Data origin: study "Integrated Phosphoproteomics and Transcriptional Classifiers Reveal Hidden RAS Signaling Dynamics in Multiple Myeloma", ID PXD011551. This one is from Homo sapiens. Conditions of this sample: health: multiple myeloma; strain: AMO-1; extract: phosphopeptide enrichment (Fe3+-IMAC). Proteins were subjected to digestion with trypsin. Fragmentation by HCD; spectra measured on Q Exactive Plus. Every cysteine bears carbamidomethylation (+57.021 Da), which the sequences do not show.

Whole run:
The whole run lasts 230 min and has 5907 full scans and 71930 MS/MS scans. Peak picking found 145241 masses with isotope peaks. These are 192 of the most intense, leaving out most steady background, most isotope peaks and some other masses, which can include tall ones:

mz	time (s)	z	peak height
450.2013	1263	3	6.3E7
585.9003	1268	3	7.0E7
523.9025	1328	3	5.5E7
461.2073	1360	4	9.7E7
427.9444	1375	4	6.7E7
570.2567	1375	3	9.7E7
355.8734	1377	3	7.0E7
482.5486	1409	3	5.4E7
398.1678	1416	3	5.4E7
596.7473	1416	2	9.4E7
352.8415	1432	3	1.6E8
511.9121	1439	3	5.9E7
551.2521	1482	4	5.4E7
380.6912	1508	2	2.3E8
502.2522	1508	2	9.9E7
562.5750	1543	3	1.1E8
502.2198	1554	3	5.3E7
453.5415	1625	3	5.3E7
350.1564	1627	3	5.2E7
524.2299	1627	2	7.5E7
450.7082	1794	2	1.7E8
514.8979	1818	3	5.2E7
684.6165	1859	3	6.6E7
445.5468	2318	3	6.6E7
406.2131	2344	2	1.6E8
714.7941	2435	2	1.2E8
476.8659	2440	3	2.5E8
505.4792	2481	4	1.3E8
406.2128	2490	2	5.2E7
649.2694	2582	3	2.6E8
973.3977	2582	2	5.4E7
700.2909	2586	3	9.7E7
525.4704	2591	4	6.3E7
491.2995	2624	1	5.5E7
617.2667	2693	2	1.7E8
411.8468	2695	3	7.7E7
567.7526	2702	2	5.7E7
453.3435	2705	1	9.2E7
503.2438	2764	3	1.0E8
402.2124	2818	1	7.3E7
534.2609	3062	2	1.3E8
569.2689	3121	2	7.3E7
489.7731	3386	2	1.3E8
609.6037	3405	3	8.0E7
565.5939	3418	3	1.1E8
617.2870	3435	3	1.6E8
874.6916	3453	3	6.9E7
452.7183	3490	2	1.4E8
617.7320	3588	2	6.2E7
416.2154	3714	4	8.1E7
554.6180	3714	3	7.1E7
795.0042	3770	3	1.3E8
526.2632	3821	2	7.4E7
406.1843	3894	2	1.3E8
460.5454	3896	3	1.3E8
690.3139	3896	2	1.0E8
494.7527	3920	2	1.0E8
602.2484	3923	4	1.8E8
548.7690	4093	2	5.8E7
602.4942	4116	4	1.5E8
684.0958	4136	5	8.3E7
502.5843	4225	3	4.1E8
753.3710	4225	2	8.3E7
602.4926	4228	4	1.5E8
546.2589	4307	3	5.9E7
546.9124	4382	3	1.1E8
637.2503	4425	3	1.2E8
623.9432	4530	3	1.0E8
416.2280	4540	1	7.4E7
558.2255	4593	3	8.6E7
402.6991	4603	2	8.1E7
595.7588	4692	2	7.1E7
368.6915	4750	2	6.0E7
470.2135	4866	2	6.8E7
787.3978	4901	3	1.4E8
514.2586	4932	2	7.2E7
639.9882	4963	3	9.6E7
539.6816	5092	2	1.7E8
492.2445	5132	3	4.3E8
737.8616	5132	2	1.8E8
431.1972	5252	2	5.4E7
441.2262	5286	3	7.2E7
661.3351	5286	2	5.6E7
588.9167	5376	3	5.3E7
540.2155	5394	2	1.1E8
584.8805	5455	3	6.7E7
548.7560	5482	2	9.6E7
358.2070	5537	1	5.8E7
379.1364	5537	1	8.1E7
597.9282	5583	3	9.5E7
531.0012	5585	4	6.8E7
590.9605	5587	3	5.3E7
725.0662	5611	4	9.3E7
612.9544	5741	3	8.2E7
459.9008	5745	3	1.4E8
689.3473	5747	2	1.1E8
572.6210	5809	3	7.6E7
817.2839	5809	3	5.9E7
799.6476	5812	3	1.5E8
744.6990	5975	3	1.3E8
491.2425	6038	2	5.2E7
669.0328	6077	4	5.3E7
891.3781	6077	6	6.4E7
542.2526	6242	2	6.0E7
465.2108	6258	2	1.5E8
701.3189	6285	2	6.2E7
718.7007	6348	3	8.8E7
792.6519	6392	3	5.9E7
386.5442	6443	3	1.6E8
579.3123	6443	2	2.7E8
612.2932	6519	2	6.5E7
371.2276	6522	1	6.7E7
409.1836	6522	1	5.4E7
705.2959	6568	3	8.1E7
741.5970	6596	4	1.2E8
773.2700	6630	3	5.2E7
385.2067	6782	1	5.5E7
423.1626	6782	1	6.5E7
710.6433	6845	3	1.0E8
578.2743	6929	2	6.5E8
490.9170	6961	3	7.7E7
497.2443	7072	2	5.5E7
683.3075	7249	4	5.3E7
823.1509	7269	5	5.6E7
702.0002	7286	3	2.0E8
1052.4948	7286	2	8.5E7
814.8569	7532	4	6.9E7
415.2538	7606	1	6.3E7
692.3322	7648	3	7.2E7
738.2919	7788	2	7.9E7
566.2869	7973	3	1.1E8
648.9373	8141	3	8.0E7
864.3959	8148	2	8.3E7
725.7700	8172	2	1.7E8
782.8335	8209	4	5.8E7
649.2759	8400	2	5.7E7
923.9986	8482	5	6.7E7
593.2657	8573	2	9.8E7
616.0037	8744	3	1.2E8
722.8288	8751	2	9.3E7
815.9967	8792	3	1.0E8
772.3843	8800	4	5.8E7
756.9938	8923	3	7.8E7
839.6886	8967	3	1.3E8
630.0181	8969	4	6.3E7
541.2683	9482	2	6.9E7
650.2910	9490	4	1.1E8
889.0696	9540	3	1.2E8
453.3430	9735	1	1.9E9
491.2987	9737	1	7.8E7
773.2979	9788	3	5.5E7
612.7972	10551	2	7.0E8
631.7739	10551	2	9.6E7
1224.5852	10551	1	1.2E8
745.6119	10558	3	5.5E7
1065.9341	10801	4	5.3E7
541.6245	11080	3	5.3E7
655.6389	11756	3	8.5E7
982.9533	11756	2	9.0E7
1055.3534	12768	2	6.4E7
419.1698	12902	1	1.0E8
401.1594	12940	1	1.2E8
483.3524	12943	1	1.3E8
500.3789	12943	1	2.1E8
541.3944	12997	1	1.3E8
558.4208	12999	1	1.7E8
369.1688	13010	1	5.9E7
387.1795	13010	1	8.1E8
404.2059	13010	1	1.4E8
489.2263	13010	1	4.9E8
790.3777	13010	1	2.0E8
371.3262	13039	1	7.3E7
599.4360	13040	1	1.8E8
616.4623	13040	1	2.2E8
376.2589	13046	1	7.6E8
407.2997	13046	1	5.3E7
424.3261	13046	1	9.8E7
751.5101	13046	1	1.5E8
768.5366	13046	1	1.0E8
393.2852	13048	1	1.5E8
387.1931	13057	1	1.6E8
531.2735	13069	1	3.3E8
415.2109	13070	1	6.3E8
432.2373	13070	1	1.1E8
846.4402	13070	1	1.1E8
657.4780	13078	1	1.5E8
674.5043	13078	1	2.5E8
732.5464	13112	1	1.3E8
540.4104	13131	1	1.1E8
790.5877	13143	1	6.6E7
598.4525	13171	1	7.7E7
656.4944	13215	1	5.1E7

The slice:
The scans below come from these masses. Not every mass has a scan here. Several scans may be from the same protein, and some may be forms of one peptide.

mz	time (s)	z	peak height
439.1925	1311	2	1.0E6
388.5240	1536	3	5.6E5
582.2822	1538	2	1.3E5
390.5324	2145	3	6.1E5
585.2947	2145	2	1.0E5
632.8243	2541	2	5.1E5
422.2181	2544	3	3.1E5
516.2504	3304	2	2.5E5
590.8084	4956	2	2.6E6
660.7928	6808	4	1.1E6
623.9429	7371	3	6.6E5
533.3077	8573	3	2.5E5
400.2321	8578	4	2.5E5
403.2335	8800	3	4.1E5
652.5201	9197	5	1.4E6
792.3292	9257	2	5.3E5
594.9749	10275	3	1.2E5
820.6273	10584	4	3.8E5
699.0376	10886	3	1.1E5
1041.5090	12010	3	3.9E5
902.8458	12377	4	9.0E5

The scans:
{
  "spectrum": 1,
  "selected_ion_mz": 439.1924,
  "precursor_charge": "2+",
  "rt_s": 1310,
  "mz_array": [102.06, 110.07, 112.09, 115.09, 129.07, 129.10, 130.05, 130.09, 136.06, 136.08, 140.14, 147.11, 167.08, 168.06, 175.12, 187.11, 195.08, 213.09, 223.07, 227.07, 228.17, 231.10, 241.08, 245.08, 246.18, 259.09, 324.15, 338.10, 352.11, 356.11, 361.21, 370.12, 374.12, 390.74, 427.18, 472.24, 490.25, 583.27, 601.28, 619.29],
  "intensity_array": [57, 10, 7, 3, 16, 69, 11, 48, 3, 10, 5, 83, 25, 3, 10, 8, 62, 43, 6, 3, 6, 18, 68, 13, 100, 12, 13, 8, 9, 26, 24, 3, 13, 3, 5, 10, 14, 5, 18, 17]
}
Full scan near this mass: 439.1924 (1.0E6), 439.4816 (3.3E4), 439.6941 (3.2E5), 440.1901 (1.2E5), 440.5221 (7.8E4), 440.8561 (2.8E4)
Assignments:
m/z 102.06: a1
m/z 129.10: y1-H2O
m/z 130.09: y1-NH3
m/z 147.11: y1
m/z 227.07: internal ED-H2O
m/z 231.10: a2
m/z 241.08: b2-H2O
m/z 245.08: internal ED
m/z 259.09: b2
m/z 356.11: b3-H2O
m/z 374.12: b3
m/z 601.28: y5-H2O
m/z 619.29: y5
ID: EEDLEDK, probability 0.30

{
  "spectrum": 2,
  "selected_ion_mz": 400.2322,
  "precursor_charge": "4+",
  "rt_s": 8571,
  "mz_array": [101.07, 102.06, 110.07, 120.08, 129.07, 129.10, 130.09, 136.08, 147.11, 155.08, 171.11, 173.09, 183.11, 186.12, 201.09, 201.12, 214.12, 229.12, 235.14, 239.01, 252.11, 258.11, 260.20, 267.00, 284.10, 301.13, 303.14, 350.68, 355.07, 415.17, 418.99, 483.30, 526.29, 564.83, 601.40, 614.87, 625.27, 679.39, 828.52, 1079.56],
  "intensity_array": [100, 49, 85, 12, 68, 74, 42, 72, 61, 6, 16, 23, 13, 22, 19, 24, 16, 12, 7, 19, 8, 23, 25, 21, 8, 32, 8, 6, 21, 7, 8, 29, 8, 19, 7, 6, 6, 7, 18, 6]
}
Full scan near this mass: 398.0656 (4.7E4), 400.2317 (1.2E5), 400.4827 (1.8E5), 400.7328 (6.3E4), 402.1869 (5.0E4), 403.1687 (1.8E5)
Assignments:
m/z 102.06: E immonium
m/z 110.07: H immonium
m/z 129.10: y1-H2O
m/z 130.09: y1-NH3
m/z 136.08: Y immonium
m/z 147.11: y1
m/z 171.11: b2
m/z 258.11: internal GAE
m/z 260.20: y2
m/z 415.17: internal YHN
m/z 483.30: y8²⁺
m/z 564.83: y9²⁺
m/z 601.40: y5
m/z 828.52: y7
ID: IGAEVYHNLKNVIK, probability 0.99

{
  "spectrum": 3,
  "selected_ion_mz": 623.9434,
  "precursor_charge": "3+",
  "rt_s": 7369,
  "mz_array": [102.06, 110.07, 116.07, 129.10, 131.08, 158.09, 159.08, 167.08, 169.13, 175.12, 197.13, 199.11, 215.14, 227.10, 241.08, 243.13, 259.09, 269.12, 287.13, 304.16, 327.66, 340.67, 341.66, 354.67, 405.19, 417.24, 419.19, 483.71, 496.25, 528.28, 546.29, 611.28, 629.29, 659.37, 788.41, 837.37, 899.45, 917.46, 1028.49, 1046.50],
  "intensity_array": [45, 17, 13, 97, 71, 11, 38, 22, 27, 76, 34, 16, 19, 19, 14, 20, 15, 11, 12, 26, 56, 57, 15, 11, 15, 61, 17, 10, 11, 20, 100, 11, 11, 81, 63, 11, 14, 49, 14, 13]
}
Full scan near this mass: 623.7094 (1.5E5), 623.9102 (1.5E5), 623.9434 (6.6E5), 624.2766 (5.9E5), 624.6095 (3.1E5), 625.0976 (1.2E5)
Assignments:
m/z 102.06: E immonium
m/z 131.08: a2
m/z 158.09: y1-NH3
m/z 159.08: b2
m/z 175.12: y1
m/z 199.11: internal PE-CO
m/z 215.14: internal EI-CO
m/z 227.10: internal PE
m/z 241.08: internal EE-H2O
m/z 243.13: internal EI
m/z 259.09: internal EE
m/z 287.13: y2-NH3
m/z 304.16: y2
m/z 417.24: y3
m/z 528.28: y4-H2O
m/z 546.29: y4
m/z 629.29: b7-H3PO4
m/z 659.37: y5
m/z 788.41: y6
m/z 899.45: y7-H2O
m/z 917.46: y7
m/z 1028.49: y8-H2O
m/z 1046.50: y8
ID: SAKDGTS[+79.9663]PEEEIEIER, probability 0.75 or SAKDGT[+79.9663]SPEEEIEIER, probability 0.20
The doubt is over which residue is modified.

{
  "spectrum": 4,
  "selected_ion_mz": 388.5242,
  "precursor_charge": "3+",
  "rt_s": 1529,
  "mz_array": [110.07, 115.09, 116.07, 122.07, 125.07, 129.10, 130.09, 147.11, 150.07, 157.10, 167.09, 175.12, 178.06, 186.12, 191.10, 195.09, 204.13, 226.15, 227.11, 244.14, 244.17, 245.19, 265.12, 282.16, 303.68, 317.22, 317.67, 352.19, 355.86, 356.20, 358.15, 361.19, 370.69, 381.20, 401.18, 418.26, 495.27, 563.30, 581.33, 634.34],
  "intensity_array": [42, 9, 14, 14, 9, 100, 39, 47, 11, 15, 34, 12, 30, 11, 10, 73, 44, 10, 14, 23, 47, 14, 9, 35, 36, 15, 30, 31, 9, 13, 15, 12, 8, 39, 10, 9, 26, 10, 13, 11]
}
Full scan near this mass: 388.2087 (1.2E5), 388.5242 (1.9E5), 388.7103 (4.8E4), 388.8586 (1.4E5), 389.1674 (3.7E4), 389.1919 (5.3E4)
Assignments:
m/z 110.07: H immonium
m/z 129.10: y1-H2O
m/z 130.09: y1-NH3
m/z 147.11: y1
m/z 191.10: b3²⁺
m/z 226.15: y2-H2O
m/z 227.11: b2-NH3
m/z 244.14: b2
m/z 244.17: y2
m/z 282.16: b5-H3PO4²⁺
m/z 317.67: b6-H3PO4²⁺
m/z 355.86: parent-H3PO4³⁺
m/z 358.15: b6-NH3²⁺
m/z 361.19: b7-H3PO4²⁺
m/z 381.20: b3
m/z 401.18: b7-H2O²⁺
m/z 563.30: b5-H3PO4
m/z 634.34: b6-H3PO4
ID: SRHLS[+79.9663]ASTPK, probability 0.95

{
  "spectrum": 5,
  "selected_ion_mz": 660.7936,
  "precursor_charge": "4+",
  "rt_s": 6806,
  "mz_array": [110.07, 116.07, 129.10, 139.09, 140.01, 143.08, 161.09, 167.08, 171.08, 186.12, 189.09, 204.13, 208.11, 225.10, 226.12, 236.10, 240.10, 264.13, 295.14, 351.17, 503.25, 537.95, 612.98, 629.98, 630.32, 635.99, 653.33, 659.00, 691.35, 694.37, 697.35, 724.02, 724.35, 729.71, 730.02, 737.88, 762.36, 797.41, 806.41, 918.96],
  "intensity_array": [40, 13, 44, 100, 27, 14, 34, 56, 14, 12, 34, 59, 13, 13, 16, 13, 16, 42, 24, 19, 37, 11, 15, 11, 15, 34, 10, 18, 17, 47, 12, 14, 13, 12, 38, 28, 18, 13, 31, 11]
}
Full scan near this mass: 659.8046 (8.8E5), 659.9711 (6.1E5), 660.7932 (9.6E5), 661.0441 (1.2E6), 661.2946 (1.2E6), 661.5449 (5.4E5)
Assignments:
m/z 110.07: H immonium
m/z 129.10: y1-H2O
m/z 161.09: a2
m/z 171.08: b2-H2O
m/z 186.12: y2-H2O
m/z 189.09: b2
m/z 204.13: y2
m/z 225.10: internal HS
m/z 226.12: internal PQ
m/z 503.25: y5
m/z 537.95: y15³⁺
m/z 612.98: y17³⁺
m/z 694.37: y13²⁺
m/z 737.88: y14²⁺
m/z 762.36: y21³⁺
m/z 797.41: y15-H2O²⁺
m/z 806.41: y15²⁺
m/z 918.96: y17²⁺
ID: TSS[+79.9663]PPSS[+79.9663]PQHSPALRDFGKPSDGK, probability 0.45 or TSSPPS[+79.9663]S[+79.9663]PQHSPALRDFGKPSDGK, probability 0.15 or TSS[+79.9663]PPS[+79.9663]SPQHSPALRDFGKPSDGK, probability 0.10 or TS[+79.9663]SPPSS[+79.9663]PQHSPALRDFGKPSDGK, probability 0.05
The doubt is over which residue is modified.

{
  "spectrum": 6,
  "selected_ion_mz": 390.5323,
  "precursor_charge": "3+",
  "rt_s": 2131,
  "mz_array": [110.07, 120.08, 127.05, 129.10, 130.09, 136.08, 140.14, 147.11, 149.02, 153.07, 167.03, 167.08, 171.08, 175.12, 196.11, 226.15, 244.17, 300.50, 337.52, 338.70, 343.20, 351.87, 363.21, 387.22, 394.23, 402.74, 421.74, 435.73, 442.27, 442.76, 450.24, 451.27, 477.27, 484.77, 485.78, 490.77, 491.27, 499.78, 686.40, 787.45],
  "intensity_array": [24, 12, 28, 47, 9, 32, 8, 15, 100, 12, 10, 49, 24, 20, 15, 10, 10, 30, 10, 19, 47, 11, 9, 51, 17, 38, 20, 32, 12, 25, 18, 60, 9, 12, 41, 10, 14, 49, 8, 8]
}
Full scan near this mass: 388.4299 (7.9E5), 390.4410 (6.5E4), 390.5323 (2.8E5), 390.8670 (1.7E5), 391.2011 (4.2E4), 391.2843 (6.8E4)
Assignments:
m/z 120.08: F immonium
m/z 129.10: y1-H2O
m/z 130.09: y1-NH3
m/z 147.11: y1
m/z 171.08: b2-H3PO4
m/z 226.15: y2-H2O
m/z 244.17: y2
m/z 394.23: y6-NH3²⁺
m/z 402.74: y6²⁺
m/z 442.27: y7-H2O²⁺
m/z 442.76: y7-NH3²⁺
m/z 451.27: y7²⁺
m/z 485.78: y8-H3PO4²⁺
m/z 686.40: y5-NH3
m/z 787.45: y6-NH3
ID: TS[+79.9663]PTFRRPK, probability 0.98

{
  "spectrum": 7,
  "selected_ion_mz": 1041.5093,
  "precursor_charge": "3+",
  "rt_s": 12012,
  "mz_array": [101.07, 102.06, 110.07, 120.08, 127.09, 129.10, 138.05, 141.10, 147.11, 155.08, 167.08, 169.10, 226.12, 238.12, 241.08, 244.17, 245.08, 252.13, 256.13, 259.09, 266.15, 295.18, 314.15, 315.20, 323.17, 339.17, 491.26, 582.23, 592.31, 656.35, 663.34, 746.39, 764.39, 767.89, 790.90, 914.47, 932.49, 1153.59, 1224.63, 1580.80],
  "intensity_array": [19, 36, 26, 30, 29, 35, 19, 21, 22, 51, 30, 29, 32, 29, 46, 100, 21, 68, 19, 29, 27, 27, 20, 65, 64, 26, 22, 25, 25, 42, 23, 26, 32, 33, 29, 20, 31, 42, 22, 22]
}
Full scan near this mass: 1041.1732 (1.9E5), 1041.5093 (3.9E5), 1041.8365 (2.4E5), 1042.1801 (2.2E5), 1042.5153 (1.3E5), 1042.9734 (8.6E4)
Assignments:
m/z 120.08: F immonium
m/z 127.09: a2
m/z 129.10: y1-H2O
m/z 141.10: internal PA-CO
m/z 147.11: y1
m/z 155.08: b2
m/z 169.10: internal PA
m/z 238.12: internal PSA-H2O
m/z 244.17: y2
m/z 252.13: b3
m/z 256.13: internal PSA
m/z 266.15: internal PPA
m/z 295.18: a4
m/z 315.20: y3
m/z 323.17: b4
m/z 491.26: b6
m/z 592.31: b7
m/z 663.34: b8
m/z 746.39: b9-H2O
m/z 764.39: b9
m/z 790.90: y16²⁺
m/z 914.47: b11-H2O
m/z 932.49: b11
m/z 1153.59: y11
m/z 1224.63: y12
m/z 1580.80: y16
ID: GPPAPATATPAPTS[+79.9663]PFPSATAGSMTYSLVAPK selected as M+1, probability 0.80 or GPPAPATATPAPT[+79.9663]SPFPSATAGSMTYSLVAPK selected as M+1, probability 0.10
The doubt is over which residue is modified.

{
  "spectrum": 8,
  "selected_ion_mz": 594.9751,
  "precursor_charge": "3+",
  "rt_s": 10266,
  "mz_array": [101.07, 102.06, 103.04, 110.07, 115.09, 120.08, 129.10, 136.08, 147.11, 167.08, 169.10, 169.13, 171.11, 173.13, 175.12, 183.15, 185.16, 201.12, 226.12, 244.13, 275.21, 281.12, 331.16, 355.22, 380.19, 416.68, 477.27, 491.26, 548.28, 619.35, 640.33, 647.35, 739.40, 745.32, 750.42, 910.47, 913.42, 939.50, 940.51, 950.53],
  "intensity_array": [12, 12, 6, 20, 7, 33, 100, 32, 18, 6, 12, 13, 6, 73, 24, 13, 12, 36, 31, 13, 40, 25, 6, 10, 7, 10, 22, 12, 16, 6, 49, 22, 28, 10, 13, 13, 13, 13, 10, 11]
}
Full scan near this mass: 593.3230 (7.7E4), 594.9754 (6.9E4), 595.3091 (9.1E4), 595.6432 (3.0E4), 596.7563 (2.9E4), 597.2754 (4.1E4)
Assignments:
m/z 129.10: y1-H2O
m/z 136.08: Y immonium
m/z 147.11: y1
m/z 169.13: a2
m/z 226.12: internal GVS-H2O
m/z 244.13: internal GVS
m/z 275.21: y2
m/z 331.16: internal SDK
m/z 380.19: b5-H3PO4
m/z 477.27: y4
m/z 640.33: y5
m/z 647.35: b8-H3PO4
m/z 739.40: y6
m/z 745.32: b8
m/z 913.42: b10-H2O
ID: VPGGS[+79.9663]PLGVSLVYSDKK, probability 0.98

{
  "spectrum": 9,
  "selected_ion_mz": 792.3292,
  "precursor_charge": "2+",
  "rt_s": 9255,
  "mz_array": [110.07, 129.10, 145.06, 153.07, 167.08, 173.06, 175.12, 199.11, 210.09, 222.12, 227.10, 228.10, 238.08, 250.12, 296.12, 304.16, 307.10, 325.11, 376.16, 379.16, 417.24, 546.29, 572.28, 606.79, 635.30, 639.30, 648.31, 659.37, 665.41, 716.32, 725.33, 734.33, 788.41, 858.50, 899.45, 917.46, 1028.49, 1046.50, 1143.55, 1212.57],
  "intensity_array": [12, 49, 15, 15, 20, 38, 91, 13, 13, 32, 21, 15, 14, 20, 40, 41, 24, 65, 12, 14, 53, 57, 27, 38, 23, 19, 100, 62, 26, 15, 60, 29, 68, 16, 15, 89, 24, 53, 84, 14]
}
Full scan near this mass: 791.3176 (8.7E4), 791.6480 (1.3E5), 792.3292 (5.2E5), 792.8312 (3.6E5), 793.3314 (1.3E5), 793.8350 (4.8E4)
Assignments:
m/z 145.06: a2
m/z 173.06: b2
m/z 175.12: y1
m/z 199.11: internal PE-CO
m/z 227.10: internal PE
m/z 304.16: y2
m/z 417.24: y3
m/z 546.29: y4
m/z 572.28: y9²⁺
m/z 606.79: y10-H3PO4²⁺
m/z 659.37: y5
m/z 788.41: y6
m/z 899.45: y7-H2O
m/z 917.46: y7
m/z 1028.49: y8-H2O
m/z 1046.50: y8
m/z 1143.55: y9
m/z 1212.57: y10-H3PO4
ID: DGTS[+79.9663]PEEEIEIER, probability 0.99

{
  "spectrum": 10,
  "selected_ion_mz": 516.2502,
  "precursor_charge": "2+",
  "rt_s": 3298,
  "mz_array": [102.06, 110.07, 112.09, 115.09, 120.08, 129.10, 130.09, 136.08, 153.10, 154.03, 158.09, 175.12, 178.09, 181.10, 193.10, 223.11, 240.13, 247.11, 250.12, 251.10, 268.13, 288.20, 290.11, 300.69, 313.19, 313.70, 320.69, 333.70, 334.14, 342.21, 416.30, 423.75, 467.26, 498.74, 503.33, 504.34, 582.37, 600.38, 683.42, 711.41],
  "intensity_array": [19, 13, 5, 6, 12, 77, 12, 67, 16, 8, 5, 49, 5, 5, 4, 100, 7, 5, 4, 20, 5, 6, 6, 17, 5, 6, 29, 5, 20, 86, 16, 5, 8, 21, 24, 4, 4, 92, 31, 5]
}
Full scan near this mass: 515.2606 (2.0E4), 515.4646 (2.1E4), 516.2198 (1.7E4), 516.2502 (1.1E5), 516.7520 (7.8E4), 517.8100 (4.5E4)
Assignments:
m/z 112.09: R-NH3 immonium
m/z 136.08: Y immonium
m/z 158.09: y1-NH3
m/z 175.12: y1
m/z 223.11: a2
m/z 251.10: b2
m/z 288.20: y2
m/z 300.69: y5²⁺
m/z 313.19: internal PSK
m/z 334.14: b3-H3PO4
m/z 342.21: y6-H3PO4²⁺
m/z 416.30: y3
m/z 423.75: y7-H3PO4²⁺
m/z 467.26: parent-H3PO4²⁺
m/z 503.33: y4
m/z 582.37: y5-H2O
m/z 600.38: y5
m/z 683.42: y6-H3PO4
ID: SYT[+79.9663]PSKIR, probability 0.99

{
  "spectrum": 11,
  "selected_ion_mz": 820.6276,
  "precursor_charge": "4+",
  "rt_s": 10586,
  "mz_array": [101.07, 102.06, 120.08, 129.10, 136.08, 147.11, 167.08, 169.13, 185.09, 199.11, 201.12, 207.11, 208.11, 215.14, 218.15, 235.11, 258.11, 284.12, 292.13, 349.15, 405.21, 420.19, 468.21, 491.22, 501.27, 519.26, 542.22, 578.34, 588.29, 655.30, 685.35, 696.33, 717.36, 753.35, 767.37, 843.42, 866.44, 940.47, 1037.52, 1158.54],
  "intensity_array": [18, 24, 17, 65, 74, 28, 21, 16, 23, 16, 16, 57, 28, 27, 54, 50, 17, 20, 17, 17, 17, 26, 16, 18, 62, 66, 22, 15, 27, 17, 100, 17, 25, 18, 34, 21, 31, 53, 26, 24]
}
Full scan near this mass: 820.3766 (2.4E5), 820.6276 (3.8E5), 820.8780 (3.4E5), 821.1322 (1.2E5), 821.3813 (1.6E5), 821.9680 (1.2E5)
Assignments:
m/z 101.07: Q immonium
m/z 129.10: y1-H2O
m/z 136.08: Y immonium
m/z 147.11: y1
m/z 167.08: internal SP-H2O
m/z 185.09: internal SP
m/z 199.11: internal TP
m/z 201.12: y2-NH3
m/z 207.11: a2
m/z 218.15: y2
m/z 235.11: b2
m/z 258.11: internal ADA
m/z 284.12: internal PAD
m/z 292.13: internal YQ
m/z 349.15: internal GYQ
m/z 405.21: b4
m/z 420.19: internal GYQA
m/z 468.21: internal PSPAD
m/z 501.27: y5
m/z 519.26: y11²⁺
m/z 588.29: y6
m/z 685.35: y7
m/z 696.33: b6
m/z 767.37: b7
m/z 843.42: y9
m/z 866.44: b8
m/z 940.47: y10
m/z 1037.52: y11
ID: AYLGYQAVPS[+79.9663]GSSGSLSTSSSSSPPGTPSPADAK selected as M+1, probability 0.15 or AYLGYQAVPSGSSGSLSTSSSSS[+79.9663]PPGTPSPADAK selected as M+1, probability 0.10 or AYLGYQAVPSGSSGS[+79.9663]LSTSSSSSPPGTPSPADAK selected as M+1, probability 0.10 or AYLGYQAVPSGS[+79.9663]SGSLSTSSSSSPPGTPSPADAK selected as M+1, probability 0.10
The doubt is over which residue is modified.

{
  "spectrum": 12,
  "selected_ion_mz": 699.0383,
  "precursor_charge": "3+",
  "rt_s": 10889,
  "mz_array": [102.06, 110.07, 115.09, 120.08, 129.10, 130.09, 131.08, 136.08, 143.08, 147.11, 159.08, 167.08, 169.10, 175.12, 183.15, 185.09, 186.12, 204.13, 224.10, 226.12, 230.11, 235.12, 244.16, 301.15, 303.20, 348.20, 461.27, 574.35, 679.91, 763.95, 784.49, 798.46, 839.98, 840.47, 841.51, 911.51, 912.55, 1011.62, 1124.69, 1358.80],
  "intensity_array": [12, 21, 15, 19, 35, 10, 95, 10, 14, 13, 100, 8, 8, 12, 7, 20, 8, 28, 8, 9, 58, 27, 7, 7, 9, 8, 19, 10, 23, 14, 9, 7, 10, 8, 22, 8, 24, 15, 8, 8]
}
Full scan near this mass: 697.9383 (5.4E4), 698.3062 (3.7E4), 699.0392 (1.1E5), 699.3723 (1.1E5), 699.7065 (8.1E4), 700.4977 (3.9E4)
Assignments:
m/z 110.07: H immonium
m/z 115.09: internal AA-CO
m/z 129.10: y1-H2O
m/z 130.09: y1-NH3
m/z 131.08: a2
m/z 143.08: internal AA
m/z 147.11: y1
m/z 159.08: b2
m/z 169.10: internal PA
m/z 186.12: y2-H2O
m/z 204.13: y2
m/z 226.12: internal AGP
m/z 230.11: b3
m/z 235.12: internal PH
m/z 301.15: b4
m/z 303.20: y3
m/z 348.20: internal PHL
m/z 461.27: y5
m/z 574.35: y6
m/z 679.91: y14²⁺
m/z 763.95: y16²⁺
m/z 784.49: y8
m/z 798.46: y17-H3PO4²⁺
m/z 841.51: y9
m/z 912.55: y10
m/z 1011.62: y11
m/z 1124.69: y12
m/z 1358.80: y14
ID: SAAATS[+79.9663]PAPHLVAGPLLGTVGK, probability 0.98

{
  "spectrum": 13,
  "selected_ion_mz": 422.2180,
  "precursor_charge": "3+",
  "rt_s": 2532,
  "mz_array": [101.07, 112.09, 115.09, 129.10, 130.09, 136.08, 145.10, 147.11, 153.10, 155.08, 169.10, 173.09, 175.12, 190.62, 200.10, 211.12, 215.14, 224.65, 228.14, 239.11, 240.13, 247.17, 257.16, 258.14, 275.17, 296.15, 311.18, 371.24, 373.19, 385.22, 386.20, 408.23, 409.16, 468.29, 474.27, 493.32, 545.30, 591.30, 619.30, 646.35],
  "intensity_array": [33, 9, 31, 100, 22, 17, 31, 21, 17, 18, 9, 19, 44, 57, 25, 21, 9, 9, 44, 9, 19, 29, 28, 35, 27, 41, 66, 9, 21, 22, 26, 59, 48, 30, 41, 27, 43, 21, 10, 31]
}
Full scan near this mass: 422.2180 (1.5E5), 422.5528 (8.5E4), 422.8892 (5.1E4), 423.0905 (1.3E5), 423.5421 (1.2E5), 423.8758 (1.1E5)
Assignments:
m/z 101.07: Q immonium
m/z 112.09: R-NH3 immonium
m/z 129.10: y1-H2O
m/z 130.09: y1-NH3
m/z 145.10: internal TA-CO
m/z 147.11: y1
m/z 155.08: internal TA-H2O
m/z 173.09: internal TA
m/z 200.10: internal AQ
m/z 211.12: b2-NH3
m/z 215.14: internal LT
m/z 228.14: b2
m/z 257.16: y2-H2O
m/z 258.14: y2-NH3
m/z 275.17: y2
m/z 311.18: b3-H3PO4
m/z 385.22: y3-H2O
m/z 386.20: y3-NH3
m/z 408.23: b4-H3PO4
m/z 409.16: b3
m/z 474.27: y4
m/z 545.30: y5
m/z 591.30: a5
m/z 619.30: b5
m/z 646.35: y6
ID: ART[+79.9663]PLTAAQQK, probability 0.99

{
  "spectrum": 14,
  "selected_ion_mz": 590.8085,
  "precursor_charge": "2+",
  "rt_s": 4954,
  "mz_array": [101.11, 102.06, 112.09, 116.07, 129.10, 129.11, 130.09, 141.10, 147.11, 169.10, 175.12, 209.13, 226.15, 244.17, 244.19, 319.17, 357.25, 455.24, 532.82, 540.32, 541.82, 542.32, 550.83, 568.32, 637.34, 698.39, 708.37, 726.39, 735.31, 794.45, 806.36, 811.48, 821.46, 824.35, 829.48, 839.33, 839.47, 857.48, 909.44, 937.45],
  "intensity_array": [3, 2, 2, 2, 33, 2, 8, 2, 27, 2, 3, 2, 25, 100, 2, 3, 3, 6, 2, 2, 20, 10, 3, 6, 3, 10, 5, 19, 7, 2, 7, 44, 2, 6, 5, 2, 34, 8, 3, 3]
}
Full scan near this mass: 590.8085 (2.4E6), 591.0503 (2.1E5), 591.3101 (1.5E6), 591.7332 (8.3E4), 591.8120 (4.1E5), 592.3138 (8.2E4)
Assignments:
m/z 101.11: K immonium
m/z 112.09: R-NH3 immonium
m/z 129.10: y1-H2O
m/z 129.11: a1
m/z 130.09: y1-NH3
m/z 147.11: y1
m/z 226.15: y2-H2O
m/z 244.17: y2
m/z 357.25: y3
m/z 455.24: b4-H3PO4
m/z 541.82: parent-H3PO4²⁺
m/z 568.32: b5-H3PO4
m/z 726.39: b7-H3PO4
m/z 735.31: b6-H2O
m/z 806.36: b7-H2O
m/z 839.47: b8-H3PO4
m/z 937.45: b8
ID: RTQS[+79.9663]LSALPK, probability 0.75 or RT[+79.9663]QSLSALPK, probability 0.20
The doubt is over which residue is modified.

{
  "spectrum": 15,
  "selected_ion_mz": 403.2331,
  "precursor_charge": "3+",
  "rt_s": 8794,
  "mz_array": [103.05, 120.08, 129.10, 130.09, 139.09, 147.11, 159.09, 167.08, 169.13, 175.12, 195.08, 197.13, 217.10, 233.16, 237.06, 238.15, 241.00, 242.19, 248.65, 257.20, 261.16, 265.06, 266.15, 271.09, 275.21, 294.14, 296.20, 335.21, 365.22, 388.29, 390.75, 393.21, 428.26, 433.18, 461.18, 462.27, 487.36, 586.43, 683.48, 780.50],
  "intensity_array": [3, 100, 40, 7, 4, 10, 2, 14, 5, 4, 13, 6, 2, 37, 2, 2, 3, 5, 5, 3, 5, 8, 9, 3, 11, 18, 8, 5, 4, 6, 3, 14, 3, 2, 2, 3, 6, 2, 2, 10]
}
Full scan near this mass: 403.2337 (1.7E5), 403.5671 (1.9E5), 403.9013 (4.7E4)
Assignments:
m/z 120.08: F immonium
m/z 129.10: y1-H2O
m/z 130.09: y1-NH3
m/z 147.11: y1
m/z 169.13: internal PV-CO
m/z 197.13: internal PV
m/z 233.16: a2
m/z 237.06: internal PS[+79.9663]-CO
m/z 242.19: internal IK
m/z 257.20: y2-H2O
m/z 261.16: b2
m/z 265.06: internal PS[+79.9663]
m/z 275.21: y2
m/z 296.20: internal PVV
m/z 388.29: y3
m/z 461.18: internal PS[+79.9663]PV
m/z 487.36: y4
m/z 586.43: y5
m/z 683.48: y6
ID: FLPS[+79.9663]PVVIKK, probability 0.99

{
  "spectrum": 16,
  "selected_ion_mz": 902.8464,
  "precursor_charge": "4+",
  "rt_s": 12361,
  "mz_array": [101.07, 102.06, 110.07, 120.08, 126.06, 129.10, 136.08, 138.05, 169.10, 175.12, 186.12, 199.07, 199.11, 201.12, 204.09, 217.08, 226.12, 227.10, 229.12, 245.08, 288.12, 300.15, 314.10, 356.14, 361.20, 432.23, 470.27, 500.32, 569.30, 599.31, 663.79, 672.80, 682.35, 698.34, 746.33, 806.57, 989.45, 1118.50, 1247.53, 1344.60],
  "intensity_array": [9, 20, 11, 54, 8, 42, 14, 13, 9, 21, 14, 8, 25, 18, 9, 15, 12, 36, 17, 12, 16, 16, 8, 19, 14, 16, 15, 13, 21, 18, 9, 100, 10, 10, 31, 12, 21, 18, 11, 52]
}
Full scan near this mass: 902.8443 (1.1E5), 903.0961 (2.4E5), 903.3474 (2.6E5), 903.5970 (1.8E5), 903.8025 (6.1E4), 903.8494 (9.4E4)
Assignments:
m/z 102.06: E immonium
m/z 110.07: H immonium
m/z 120.08: F immonium
m/z 169.10: b2-NH3
m/z 175.12: y1
m/z 186.12: b2
m/z 199.07: internal ES-H2O
m/z 199.11: internal PE-CO
m/z 201.12: internal DL-CO
m/z 217.08: internal ES
m/z 226.12: b3-NH3
m/z 227.10: internal PE
m/z 229.12: internal DL
m/z 245.08: internal ED
m/z 300.15: internal ADL
m/z 356.14: internal PEE
m/z 361.20: y2
m/z 432.23: y3
m/z 470.27: b5
m/z 569.30: y4
m/z 599.31: b6
m/z 663.79: y11-H2O²⁺
m/z 672.80: y11²⁺
m/z 682.35: b7-H2O
m/z 698.34: y5
m/z 746.33: y12²⁺
m/z 989.45: y8
m/z 1118.50: y9
m/z 1247.53: y10
m/z 1344.60: y11
ID: GKGNIETS[+79.9663]S[+79.9663]EDEDDT[+79.9663]ADLFPEESGFEHAWR, probability 0.35 or GKGNIET[+79.9663]S[+79.9663]S[+79.9663]EDEDDTADLFPEESGFEHAWR, probability 0.20 or GKGNIET[+79.9663]SS[+79.9663]EDEDDT[+79.9663]ADLFPEESGFEHAWR, probability 0.15 or GKGNIET[+79.9663]S[+79.9663]SEDEDDT[+79.9663]ADLFPEESGFEHAWR, probability 0.10
The doubt is over which residue is modified.

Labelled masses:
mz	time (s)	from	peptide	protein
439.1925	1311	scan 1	EEDLEDK (only a guess)	HSPH1, if the peptide is right
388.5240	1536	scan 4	SRHLS[+79.9663]ASTPK	CIC
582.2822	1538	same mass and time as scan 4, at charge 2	SRHLS[+79.9663]ASTPK	CIC
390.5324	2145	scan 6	TS[+79.9663]PTFRRPK	RPL23A
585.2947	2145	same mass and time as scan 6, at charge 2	TS[+79.9663]PTFRRPK	RPL23A
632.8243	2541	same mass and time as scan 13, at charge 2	ART[+79.9663]PLTAAQQK	CIC
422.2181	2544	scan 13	ART[+79.9663]PLTAAQQK	CIC
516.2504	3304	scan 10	SYT[+79.9663]PSKIR	SNX3
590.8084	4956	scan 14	RTQS[+79.9663]LSALPK (site uncertain)	CIC
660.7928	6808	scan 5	TSS[+79.9663]PPSS[+79.9663]PQHSPALRDFGKPSDGK (only a guess)	PRDM2, if the peptide is right
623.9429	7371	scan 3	SAKDGTS[+79.9663]PEEEIEIER (site uncertain)	ESF1
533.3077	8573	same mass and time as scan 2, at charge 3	IGAEVYHNLKNVIK	ENO1
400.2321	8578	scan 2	IGAEVYHNLKNVIK	ENO1
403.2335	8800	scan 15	FLPS[+79.9663]PVVIKK	CUL3
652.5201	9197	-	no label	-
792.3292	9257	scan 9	DGTS[+79.9663]PEEEIEIER	ESF1
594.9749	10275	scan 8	VPGGS[+79.9663]PLGVSLVYSDKK	CIC
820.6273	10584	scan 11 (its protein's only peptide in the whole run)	AYLGYQAVPS[+79.9663]GSSGSLSTSSSSSPPGTPSPADAK selected as M+1 (only a guess)	CEBPB, if the peptide is right (rests on one peptide)
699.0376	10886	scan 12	SAAATS[+79.9663]PAPHLVAGPLLGTVGK	CIC
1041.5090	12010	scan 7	GPPAPATATPAPTS[+79.9663]PFPSATAGSMTYSLVAPK selected as M+1 (site uncertain)	CIC
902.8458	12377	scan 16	GKGNIETS[+79.9663]S[+79.9663]EDEDDT[+79.9663]ADLFPEESGFEHAWR (site uncertain)	ESF1

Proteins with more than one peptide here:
- Scans 3, 9 and 16: 3 peptides of ESF1 homolog (ESF1, Q9H501). These scans cover residues 305-334 and 688-703 of its 851 residues.
- Scans 4, 7, 8, 12, 13 and 14: 6 peptides of Protein capicua homolog (CIC, Q96RK0). These scans cover residues 470-480, 660-669, 1079-1088, 1626-1664 and 2046-2077 of its 2517 residues.